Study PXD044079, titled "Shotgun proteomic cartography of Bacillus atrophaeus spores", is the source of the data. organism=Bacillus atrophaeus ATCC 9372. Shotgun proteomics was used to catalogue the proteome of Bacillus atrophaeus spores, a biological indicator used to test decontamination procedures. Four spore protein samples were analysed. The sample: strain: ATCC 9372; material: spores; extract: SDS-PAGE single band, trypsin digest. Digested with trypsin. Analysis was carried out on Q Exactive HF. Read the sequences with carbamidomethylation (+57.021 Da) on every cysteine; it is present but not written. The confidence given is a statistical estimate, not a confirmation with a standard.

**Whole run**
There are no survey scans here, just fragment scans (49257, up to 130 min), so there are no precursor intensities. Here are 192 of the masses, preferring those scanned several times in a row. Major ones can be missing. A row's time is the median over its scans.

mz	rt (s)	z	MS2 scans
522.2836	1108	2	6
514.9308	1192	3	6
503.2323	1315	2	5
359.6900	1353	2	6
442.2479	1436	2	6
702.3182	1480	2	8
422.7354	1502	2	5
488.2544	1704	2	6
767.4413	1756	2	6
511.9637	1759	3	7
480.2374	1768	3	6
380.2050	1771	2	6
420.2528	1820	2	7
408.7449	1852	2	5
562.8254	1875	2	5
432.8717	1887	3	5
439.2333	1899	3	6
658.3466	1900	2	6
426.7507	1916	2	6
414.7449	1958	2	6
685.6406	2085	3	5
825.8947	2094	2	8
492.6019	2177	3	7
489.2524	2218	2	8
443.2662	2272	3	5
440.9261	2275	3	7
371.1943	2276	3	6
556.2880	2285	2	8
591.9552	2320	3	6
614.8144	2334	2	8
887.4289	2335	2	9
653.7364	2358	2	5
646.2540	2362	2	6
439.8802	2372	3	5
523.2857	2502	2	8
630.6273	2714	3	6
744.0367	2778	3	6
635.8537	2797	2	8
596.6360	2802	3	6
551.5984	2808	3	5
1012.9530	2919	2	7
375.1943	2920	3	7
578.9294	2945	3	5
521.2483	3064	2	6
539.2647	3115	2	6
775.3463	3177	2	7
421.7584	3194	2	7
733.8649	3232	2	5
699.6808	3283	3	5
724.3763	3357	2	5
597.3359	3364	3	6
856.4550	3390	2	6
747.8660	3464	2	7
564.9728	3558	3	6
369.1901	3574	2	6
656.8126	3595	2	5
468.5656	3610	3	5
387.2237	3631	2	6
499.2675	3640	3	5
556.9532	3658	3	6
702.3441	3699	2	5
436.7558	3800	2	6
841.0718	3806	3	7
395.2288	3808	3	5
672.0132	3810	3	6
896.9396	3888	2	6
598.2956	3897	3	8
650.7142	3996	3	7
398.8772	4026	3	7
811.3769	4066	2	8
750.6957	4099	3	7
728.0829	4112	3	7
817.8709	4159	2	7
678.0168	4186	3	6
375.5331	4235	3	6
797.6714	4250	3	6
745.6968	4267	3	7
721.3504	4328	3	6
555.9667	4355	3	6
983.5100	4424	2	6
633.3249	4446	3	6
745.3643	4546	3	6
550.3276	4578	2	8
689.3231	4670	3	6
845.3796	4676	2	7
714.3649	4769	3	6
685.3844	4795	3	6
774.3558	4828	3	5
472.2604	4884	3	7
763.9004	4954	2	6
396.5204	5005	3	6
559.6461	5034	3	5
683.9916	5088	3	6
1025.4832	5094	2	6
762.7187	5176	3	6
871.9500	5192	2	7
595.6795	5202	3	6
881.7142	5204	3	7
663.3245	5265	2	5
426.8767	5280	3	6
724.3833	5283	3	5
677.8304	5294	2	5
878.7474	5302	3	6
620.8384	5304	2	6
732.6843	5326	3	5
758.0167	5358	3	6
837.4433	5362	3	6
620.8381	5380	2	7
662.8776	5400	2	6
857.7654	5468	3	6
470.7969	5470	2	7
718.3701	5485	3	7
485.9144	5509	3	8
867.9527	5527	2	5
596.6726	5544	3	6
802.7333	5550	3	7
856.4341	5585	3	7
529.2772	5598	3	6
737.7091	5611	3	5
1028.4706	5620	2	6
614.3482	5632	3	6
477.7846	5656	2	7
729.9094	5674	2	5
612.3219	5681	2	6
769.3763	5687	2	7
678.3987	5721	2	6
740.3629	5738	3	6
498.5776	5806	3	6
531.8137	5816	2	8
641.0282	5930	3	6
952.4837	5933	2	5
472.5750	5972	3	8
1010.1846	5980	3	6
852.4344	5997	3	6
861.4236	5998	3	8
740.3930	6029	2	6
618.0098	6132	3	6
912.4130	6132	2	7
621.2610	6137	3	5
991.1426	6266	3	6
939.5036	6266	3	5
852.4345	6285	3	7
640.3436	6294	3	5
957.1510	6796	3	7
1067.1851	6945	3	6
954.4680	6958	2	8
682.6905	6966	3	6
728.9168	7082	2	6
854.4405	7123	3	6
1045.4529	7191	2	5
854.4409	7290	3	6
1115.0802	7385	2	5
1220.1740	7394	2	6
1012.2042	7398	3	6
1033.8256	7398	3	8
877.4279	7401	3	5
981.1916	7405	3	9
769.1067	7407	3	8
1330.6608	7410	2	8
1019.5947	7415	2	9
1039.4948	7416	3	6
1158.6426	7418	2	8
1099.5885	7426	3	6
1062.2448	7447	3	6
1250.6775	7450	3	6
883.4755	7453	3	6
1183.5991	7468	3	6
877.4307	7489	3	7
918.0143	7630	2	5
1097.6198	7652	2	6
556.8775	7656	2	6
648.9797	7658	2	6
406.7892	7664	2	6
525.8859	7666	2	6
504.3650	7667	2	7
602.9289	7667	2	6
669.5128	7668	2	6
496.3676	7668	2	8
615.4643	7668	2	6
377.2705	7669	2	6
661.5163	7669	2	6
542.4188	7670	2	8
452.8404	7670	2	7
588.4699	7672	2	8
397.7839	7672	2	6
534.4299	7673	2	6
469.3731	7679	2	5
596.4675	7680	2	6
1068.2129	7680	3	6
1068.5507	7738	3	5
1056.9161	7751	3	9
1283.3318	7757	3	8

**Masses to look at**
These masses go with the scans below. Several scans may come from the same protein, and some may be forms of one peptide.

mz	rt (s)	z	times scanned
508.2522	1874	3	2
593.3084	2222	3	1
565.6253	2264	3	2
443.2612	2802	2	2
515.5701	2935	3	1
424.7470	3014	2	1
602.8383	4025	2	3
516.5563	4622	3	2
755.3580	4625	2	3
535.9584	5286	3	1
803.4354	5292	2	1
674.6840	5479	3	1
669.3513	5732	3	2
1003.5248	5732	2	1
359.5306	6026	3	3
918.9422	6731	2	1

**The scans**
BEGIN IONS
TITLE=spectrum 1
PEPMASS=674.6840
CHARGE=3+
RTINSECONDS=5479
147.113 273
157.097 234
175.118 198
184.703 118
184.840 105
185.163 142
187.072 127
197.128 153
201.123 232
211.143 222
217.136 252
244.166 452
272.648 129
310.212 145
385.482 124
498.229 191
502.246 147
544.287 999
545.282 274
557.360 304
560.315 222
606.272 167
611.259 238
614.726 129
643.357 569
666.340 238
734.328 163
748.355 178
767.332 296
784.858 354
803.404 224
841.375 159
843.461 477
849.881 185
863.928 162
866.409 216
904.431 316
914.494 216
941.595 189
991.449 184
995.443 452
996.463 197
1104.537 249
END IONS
Peaks accounted for:
ion	m/z
y1	175.118
y5^2	272.648
int. IVP	310.212
b8^2	498.229
y5	544.287
y6	643.357
b6	767.332
y8	843.461
b7	866.409
y9	914.494
b8	995.443
Match: M[Oxidation]YNKDVVELASIVPNGTR
Certainty: fairly high, 90%
Other candidates: none

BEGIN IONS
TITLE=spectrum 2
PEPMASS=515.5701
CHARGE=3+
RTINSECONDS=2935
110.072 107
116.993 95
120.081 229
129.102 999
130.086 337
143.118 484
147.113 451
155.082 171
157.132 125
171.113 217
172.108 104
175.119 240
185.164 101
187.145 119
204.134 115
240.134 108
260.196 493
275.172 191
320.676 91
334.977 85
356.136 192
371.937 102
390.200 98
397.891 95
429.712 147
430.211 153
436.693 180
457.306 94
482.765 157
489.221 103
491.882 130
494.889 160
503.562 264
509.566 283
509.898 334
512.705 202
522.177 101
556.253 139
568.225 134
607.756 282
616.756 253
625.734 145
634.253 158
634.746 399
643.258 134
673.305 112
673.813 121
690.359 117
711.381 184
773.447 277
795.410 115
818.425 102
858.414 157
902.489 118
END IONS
Peaks accounted for:
ion	m/z
y1-H2O	129.102
y1-NH3	130.086
y1	147.113
a2	172.108
y2	260.196
y7^2	436.693
parent-H2O^3	509.566
parent-NH3^3	509.898
y11-H2O^2	607.756
y11^2	616.756
b12-H2O^2	634.253
b12-NH3^2	634.746
b12^2	643.258
b7	673.305
Match: QAIGSTDAMKEDLK with a calcium ion in place of two protons (+37.947 Da) (unlocalised)
Certainty: low, 40%
Other candidates: none

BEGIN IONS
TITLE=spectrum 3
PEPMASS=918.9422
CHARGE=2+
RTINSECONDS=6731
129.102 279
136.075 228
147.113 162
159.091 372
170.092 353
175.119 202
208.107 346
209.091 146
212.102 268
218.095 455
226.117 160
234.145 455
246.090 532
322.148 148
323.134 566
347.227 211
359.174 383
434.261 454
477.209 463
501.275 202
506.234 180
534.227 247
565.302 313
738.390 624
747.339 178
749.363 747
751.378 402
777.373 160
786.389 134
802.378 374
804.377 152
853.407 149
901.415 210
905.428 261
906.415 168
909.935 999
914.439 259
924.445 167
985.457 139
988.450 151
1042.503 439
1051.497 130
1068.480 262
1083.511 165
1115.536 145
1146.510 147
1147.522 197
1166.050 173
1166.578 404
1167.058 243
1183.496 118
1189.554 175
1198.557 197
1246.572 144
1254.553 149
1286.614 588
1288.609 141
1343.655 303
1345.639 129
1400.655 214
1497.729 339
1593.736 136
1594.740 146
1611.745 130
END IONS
Peaks accounted for:
ion	m/z
y1-H2O	129.102
Imm-Y	136.075
y1	147.113
Imm-W	159.091
b2-H2O	208.107
b2-NH3	209.091
int. PN	212.102
b2	226.117
y2	234.145
b3-H2O	322.148
b3-NH3	323.134
y3	347.227
y4	434.261
b5-NH3	477.209
b6-NH3	534.227
y5	565.302
y14^2	749.363
y6	751.378
b8-H2O	777.373
b10-H2O	905.428
b10-NH3	906.415
parent-H2O^2	909.935
y7	914.439
y9	1042.503
b11-H2O	1068.480
y10	1189.554
b12-H2O	1254.553
y11	1286.614
y12	1343.655
y13	1400.655
y14	1497.729
y15-H2O	1593.736
y15-NH3	1594.740
y15	1611.745
Match: QPNPGGPFGAYWMSLSK
Certainty: high, 99%
Other candidates: none

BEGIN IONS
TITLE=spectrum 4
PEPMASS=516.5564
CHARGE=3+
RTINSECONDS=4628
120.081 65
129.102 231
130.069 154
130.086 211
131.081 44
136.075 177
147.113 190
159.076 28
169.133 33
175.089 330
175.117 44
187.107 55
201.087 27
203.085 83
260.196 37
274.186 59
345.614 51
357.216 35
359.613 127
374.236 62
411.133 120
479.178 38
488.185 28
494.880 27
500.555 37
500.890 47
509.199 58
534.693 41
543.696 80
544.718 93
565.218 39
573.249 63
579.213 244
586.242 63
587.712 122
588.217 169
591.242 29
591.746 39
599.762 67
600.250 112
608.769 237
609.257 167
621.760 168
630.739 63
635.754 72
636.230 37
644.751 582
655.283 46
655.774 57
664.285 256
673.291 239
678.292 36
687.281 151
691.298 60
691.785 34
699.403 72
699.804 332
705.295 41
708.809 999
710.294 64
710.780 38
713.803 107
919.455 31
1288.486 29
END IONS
Peaks accounted for: nothing assigned
Match: unassigned

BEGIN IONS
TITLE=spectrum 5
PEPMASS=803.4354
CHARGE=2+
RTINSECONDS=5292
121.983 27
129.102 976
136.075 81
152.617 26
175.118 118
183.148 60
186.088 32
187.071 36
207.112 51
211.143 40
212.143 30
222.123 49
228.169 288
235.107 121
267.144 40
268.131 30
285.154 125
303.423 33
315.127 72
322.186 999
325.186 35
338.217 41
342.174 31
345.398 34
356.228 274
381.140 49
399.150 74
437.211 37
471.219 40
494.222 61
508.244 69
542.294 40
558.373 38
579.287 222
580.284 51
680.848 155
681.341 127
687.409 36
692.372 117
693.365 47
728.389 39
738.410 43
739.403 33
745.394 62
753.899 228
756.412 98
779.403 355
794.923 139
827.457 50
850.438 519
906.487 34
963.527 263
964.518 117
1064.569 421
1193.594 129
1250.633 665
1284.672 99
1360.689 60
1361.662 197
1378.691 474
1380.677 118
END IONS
Peaks accounted for:
ion	m/z
y1	175.118
int. QG	186.088
int. GE	187.071
b2-NH3	211.143
b2	228.169
int. QGE	315.127
y2	322.186
b3-H2O	338.217
b3	356.228
y3	437.211
y4	508.244
b5	542.294
y5	579.287
y13-H2O^2	680.848
y13-NH3^2	681.341
y6	692.372
b7-H2O	738.410
b7-NH3	739.403
y14^2	753.899
y7	779.403
parent-NH3^2	794.923
b8	827.457
y8	850.438
y9	963.527
y10	1064.569
y12	1250.633
b13	1284.672
y13-H2O	1360.689
y13-NH3	1361.662
y13	1378.691
Match: VKQGETLASIAADFR
Certainty: high, 99%
Other candidates: none

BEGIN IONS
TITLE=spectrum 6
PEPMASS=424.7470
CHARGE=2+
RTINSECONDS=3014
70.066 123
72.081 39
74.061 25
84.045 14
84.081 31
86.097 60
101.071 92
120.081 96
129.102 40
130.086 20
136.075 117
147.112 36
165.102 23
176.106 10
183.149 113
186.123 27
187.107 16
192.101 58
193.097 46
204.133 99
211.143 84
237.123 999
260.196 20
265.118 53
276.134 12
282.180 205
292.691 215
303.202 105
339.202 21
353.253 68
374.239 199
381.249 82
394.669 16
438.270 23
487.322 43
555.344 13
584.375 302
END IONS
Peaks accounted for:
ion	m/z
Imm-P	70.066
Imm-V	72.081
a1	74.061
Imm-K-NH3	84.081
Imm-L/I	86.097
y1-H2O	129.102
y1-NH3	130.086
Imm-Y	136.075
y1	147.112
int. PI-CO	183.149
y2-H2O	186.123
y2-NH3	187.107
y2	204.133
int. PI	211.143
a2	237.123
b2	265.118
int. PIA	282.180
y6^2	292.691
y3	303.202
y4	374.239
int. PIAV	381.249
int. PIAVG	438.270
y5	487.322
y6	584.375
Match: TYPIAVGK
Certainty: high, 99%
Other candidates: none

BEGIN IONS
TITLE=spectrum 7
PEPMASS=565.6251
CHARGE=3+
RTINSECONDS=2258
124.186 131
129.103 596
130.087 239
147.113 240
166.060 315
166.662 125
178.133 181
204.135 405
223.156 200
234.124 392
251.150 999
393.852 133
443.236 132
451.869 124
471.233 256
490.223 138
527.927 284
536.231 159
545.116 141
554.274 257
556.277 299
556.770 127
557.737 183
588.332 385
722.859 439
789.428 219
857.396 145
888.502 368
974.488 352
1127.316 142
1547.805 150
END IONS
Peaks accounted for:
ion	m/z
y1-H2O	129.103
y1-NH3	130.087
y1	147.113
y2	204.135
a2	223.156
b2	251.150
a4	443.236
b4	471.233
y15^3	527.927
b10^2	554.274
y11^2	556.277
y6	588.332
y14^2	722.859
y10	974.488
Match: LHYGIHGTNNPSSIGK
Certainty: fairly high, 90%
Other candidates: none

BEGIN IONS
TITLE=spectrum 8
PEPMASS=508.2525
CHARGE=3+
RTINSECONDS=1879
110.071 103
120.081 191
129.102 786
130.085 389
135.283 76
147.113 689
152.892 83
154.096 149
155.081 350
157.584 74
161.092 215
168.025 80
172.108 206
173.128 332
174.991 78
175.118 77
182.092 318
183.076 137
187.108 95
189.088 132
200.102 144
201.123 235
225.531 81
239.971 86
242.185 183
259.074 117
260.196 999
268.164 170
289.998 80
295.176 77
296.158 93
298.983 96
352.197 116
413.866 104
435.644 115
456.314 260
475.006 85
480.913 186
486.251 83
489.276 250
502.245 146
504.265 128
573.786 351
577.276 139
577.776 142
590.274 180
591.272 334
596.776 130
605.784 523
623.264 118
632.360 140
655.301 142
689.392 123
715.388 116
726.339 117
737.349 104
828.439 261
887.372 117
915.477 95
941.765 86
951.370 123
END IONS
Peaks accounted for:
ion	m/z
y1-H2O	129.102
y1-NH3	130.085
y1	147.113
int. ST-CO	161.092
a2	172.108
b2-H2O	182.092
b2-NH3	183.076
int. ST	189.088
b2	200.102
y2-H2O	242.185
y2	260.196
b3-H2O	295.176
b3-NH3	296.158
b4-H2O	352.197
y4-H2O	486.251
parent-H2O^3	502.245
y4	504.265
y11-CH4SO^2	573.786
y10^2	577.276
y10^2+i	577.776
y11-H2O^2	596.776
y11^2	605.784
y5	632.360
b7-H2O	655.301
b8-H2O	726.339
Match: QAIGSTDAM[Oxidation]KEDLK
Certainty: high, 99%
Other candidates: none

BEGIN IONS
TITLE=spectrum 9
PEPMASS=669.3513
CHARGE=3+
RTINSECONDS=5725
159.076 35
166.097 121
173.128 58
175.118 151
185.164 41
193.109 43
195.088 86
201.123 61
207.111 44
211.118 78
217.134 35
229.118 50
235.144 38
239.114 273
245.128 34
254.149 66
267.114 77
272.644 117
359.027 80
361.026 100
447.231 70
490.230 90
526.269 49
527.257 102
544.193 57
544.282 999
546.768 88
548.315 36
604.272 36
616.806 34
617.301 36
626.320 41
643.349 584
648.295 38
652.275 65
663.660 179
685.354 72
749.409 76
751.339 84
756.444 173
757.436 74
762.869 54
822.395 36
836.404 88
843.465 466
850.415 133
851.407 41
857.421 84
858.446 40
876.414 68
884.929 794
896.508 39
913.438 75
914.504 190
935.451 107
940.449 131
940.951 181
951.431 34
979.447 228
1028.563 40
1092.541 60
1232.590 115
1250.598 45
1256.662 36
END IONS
Compared with scan 1, the neutral mass is about 16.00 Da lighter. The peaks in common include scan 1's y1, y5, y5^2, y6, y8 and y9. Moved by the same mass, divided by the ion's charge: scan 1's b6 to 751.339, b7 to 850.415, b8 to 979.447, b8^2 to 490.230.
Peaks accounted for:
ion	m/z
int. AS	159.076
int. SI-CO	173.128
y1	175.118
int. SI	201.123
int. VE	229.118
a2	267.114
y5^2	272.644
y4	447.231
b8^2	490.230
y5-H2O	526.269
y5-NH3	527.257
y5	544.282
b9^2	546.768
b11-H2O^2	616.806
b11-NH3^2	617.301
y6-NH3	626.320
y6	643.349
b5	652.275
b6	751.339
y7	756.444
y8	843.465
b7	850.415
b16-NH3^2	857.421
y9-H2O	896.508
y9	914.504
b8	979.447
b9	1092.541
b11-H2O	1232.590
b11	1250.598
Match: MYNKDVVELASIVPNGTR
Certainty: high, 99%
Other candidates: none

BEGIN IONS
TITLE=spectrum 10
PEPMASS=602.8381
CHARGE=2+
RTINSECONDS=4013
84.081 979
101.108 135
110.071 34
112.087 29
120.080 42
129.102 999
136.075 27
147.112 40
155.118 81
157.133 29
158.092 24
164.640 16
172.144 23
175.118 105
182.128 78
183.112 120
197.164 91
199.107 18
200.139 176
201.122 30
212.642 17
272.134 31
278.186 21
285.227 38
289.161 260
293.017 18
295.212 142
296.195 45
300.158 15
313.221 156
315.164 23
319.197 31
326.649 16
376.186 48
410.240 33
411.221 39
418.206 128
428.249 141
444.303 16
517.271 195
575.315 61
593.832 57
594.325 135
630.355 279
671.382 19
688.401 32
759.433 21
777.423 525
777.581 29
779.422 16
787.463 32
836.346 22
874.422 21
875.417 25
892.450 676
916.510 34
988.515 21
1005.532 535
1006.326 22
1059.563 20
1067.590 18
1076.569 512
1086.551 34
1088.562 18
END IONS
Peaks accounted for:
ion	m/z
Imm-K-NH3	84.081
a1	101.108
Imm-R-NH3	112.087
Imm-F	120.080
y1-NH3	158.092
a2	172.144
y1	175.118
b2-H2O	182.128
b2-NH3	183.112
b2	200.139
y2-NH3	272.134
a3	285.227
y2	289.161
b3-H2O	295.212
b3-NH3	296.195
b3	313.221
int. IDF	376.186
b4-H2O	410.240
b4-NH3	411.221
y3	418.206
b4	428.249
y4	517.271
b5	575.315
parent-H2O^2	593.832
parent-NH3^2	594.325
y5	630.355
b6	688.401
y6	777.423
b7	787.463
y7-NH3	875.417
y7	892.450
b8	916.510
y8-NH3	988.515
y8	1005.532
y9	1076.569
Match: KAIDFLVENR
Certainty: high, 99%
Other candidates: none

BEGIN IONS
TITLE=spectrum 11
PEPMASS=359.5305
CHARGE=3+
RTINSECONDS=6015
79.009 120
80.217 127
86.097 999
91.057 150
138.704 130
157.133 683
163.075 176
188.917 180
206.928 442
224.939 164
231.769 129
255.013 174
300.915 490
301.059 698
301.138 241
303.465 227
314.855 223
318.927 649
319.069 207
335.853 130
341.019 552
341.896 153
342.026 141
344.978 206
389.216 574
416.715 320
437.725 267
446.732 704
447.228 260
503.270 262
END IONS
Peaks accounted for:
ion	m/z
Imm-L/I	86.097
a2	157.133
y8^3	335.853
y6^2	389.216
y7-H2O^2	437.725
y7^2	446.732
b4	447.228
y8^2	503.270
Match: AIDFLVENR
Certainty: fairly high, 85%
Other candidates: none

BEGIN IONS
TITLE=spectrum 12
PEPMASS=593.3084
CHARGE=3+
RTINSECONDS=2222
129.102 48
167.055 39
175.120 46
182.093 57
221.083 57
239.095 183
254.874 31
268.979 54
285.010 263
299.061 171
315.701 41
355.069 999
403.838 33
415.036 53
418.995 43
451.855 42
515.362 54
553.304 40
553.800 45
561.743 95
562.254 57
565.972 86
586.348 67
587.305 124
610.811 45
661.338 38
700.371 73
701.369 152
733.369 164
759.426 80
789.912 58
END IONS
Compared with scan 8, the neutral mass is about 255.17 Da heavier. Shifted by that mass, divided by the ion's charge: scan 8's y2 to 515.362 (y4 here), y4 to 759.426 (y6 here), y11^2 to 733.369 (y13^2 here).
Peaks accounted for:
ion	m/z
y1	175.120
b2-H2O	182.093
y5^2	315.701
y4	515.362
y9^2	553.304
y9^2+i	553.800
parent-H2O^3	587.305
y10^2	610.811
y11^2	661.338
y13-CH4SO^2	701.369
y13^2	733.369
y6	759.426
y14^2	789.912
Match: QAIGSTDAM[Oxidation]KEDLKVR
Certainty: high, 99%
Other candidates: none

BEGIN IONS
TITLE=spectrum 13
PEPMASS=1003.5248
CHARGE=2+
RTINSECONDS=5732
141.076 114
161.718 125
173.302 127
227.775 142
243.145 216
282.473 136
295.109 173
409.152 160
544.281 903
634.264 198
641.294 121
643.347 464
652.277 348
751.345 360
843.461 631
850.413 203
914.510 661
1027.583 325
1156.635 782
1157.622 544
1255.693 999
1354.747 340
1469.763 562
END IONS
Same neutral mass as scan 9, in a different charge state and at about the same time. Shared peaks include that scan's b5, b6, b7, y5, y6, y8 and y9.
Peaks accounted for:
ion	m/z
int. NK	243.145
b2	295.109
b3	409.152
y5	544.281
b5-H2O	634.264
y6	643.347
b5	652.277
b6	751.345
y8	843.461
b7	850.413
y9	914.510
y10	1027.583
y11	1156.635
y12	1255.693
y13	1354.747
y14	1469.763
Match: MYNKDVVELASIVPNGTR
Certainty: high, 99%
Other candidates: none

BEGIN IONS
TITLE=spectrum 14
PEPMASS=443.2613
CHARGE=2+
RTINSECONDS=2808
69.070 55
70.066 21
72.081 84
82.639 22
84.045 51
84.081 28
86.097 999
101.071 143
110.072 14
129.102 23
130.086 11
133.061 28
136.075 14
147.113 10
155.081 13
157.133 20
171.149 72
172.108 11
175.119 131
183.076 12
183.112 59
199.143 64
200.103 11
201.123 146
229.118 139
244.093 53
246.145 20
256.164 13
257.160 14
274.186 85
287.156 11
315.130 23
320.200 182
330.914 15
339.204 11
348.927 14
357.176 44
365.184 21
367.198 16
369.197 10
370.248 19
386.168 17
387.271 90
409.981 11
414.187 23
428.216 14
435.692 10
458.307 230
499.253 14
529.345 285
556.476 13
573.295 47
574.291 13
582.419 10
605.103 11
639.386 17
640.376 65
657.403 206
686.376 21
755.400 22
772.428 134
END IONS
Peaks accounted for:
ion	m/z
Imm-V	72.081
Imm-Q-NH3	84.045
Imm-L/I	86.097
Imm-Q	101.071
int. QA-CO	172.108
y1	175.119
int. QA	200.103
a2	201.123
b2	229.118
int. DQ	244.093
int. AAL	256.164
y2-NH3	257.160
y2	274.186
int. DQA	315.130
b3	357.176
y3-NH3	370.248
int. DQAA	386.168
y3	387.271
b4	428.216
y4	458.307
b5	499.253
y5	529.345
y6-NH3	640.376
y6	657.403
y7-NH3	755.400
y7	772.428
Match: IDQAALVR
Certainty: high, 99%
Other candidates: none

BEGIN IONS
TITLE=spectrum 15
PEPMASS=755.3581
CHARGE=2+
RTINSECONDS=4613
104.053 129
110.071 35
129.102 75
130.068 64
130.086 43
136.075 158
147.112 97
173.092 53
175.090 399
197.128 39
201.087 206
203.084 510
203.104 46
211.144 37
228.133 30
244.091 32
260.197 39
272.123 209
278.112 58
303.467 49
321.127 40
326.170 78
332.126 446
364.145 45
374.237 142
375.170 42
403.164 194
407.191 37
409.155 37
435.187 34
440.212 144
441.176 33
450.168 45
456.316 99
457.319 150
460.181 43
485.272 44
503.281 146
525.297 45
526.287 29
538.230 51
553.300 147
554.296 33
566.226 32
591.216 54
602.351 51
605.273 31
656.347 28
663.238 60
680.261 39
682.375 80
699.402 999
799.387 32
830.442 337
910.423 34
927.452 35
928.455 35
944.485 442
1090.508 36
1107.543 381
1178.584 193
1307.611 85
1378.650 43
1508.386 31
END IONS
Peaks accounted for:
ion	m/z
Imm-M	104.053
y1-H2O	129.102
y1-NH3	130.086
Imm-Y	136.075
y1	147.112
int. AE-CO	173.092
a2	175.090
int. PV	197.128
int. AE	201.087
b2	203.084
int. NI	228.133
int. EN	244.091
y2	260.197
int. AEA	272.123
int. YN	278.112
int. PVE	326.170
b3	332.126
y3	374.237
a4	375.170
b4	403.164
int. YNM	409.155
int. AEAY	435.187
int. PVEN	440.212
y4-H2O	485.272
y4	503.281
a5	538.230
int. PVENI	553.300
b5	566.226
y5	602.351
b6-NH3	663.238
y6-NH3	682.375
y6	699.402
y7	830.442
y8-NH3	927.452
y8-NH3+i	928.455
y8	944.485
y9	1107.543
y10	1178.584
Match: MAEAYNMPVENIK
Certainty: high, 99%
Other candidates: none

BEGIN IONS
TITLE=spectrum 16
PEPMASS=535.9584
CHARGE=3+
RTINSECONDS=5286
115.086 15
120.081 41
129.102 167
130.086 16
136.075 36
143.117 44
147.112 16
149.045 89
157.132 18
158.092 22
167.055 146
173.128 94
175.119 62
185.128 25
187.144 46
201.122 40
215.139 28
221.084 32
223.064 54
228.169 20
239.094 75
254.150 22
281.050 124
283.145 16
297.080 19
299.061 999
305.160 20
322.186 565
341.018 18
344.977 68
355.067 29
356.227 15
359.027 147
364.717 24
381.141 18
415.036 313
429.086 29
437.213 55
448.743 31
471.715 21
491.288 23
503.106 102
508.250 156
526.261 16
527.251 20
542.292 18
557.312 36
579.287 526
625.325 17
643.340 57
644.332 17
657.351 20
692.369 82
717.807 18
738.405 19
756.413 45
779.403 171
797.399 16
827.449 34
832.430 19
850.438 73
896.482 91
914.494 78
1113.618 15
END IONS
The same neutral mass as scan 5, at another charge and at about the same time. Recurring here: that scan's y1, y2, y3, y4, y5, y6, y7 and y8.
Peaks accounted for:
ion	m/z
Imm-F	120.081
int. LA-CO	157.132
y1-NH3	158.092
int. SI-CO	173.128
y1	175.119
int. LA	185.128
int. TL-CO	187.144
int. SI	201.122
int. TL	215.139
b2	228.169
y2-NH3	305.160
y2	322.186
b3	356.227
y3	437.213
b9-H2O^2	448.743
y4	508.250
b5	542.292
y5	579.287
b6-H2O	625.325
b6	643.340
y6	692.369
b7-H2O	738.405
y7	779.403
y8-H2O	832.430
y8	850.438
b9-H2O	896.482
b9	914.494
Match: VKQGETLASIAADFR
Certainty: high, 99%
Other candidates: none

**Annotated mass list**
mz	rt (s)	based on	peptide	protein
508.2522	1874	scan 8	QAIGSTDAM[Oxidation]KEDLK	tig
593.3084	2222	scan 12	QAIGSTDAM[Oxidation]KEDLKVR	tig
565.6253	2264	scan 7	LHYGIHGTNNPSSIGK	Murein transglycosylase (A0ABM5LVQ9)
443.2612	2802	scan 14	IDQAALVR	Murein transglycosylase (A0ABM5LVQ9)
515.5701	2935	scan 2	QAIGSTDAMKEDLK, carrying a calcium ion in place of two protons (+37.947 Da) at an undetermined site (only a guess)	tig, if the peptide is right
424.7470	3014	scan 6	TYPIAVGK	Murein transglycosylase (A0ABM5LVQ9)
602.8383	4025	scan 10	KAIDFLVENR	tig
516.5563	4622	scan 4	not assigned	-
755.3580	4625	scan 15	MAEAYNMPVENIK	tig
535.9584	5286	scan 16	VKQGETLASIAADFR	Murein transglycosylase (A0ABM5LVQ9)
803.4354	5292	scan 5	VKQGETLASIAADFR	Murein transglycosylase (A0ABM5LVQ9)
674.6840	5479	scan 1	M[Oxidation]YNKDVVELASIVPNGTR	Murein transglycosylase (A0ABM5LVQ9)
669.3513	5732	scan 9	MYNKDVVELASIVPNGTR	Murein transglycosylase (A0ABM5LVQ9)
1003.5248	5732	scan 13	MYNKDVVELASIVPNGTR	Murein transglycosylase (A0ABM5LVQ9)
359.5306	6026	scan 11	AIDFLVENR	tig
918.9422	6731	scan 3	QPNPGGPFGAYWMSLSK	Murein transglycosylase (A0ABM5LVQ9)

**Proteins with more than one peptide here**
- Scans 1, 3, 5, 6, 7, 9, 13, 14 and 16: 6 peptides of Murein transglycosylase (BATR1942_04790, A0ABM5LVQ9). These scans cover residues 9-31, 82-89, 105-137 and 146-163 of its 168 residues.
- Scans 8, 10, 11, 12 and 15: 5 peptides of Trigger factor (tig, A0ABM5LZT8). These scans cover residues 386-424 of its 424 residues. Scan 2 may belong here too.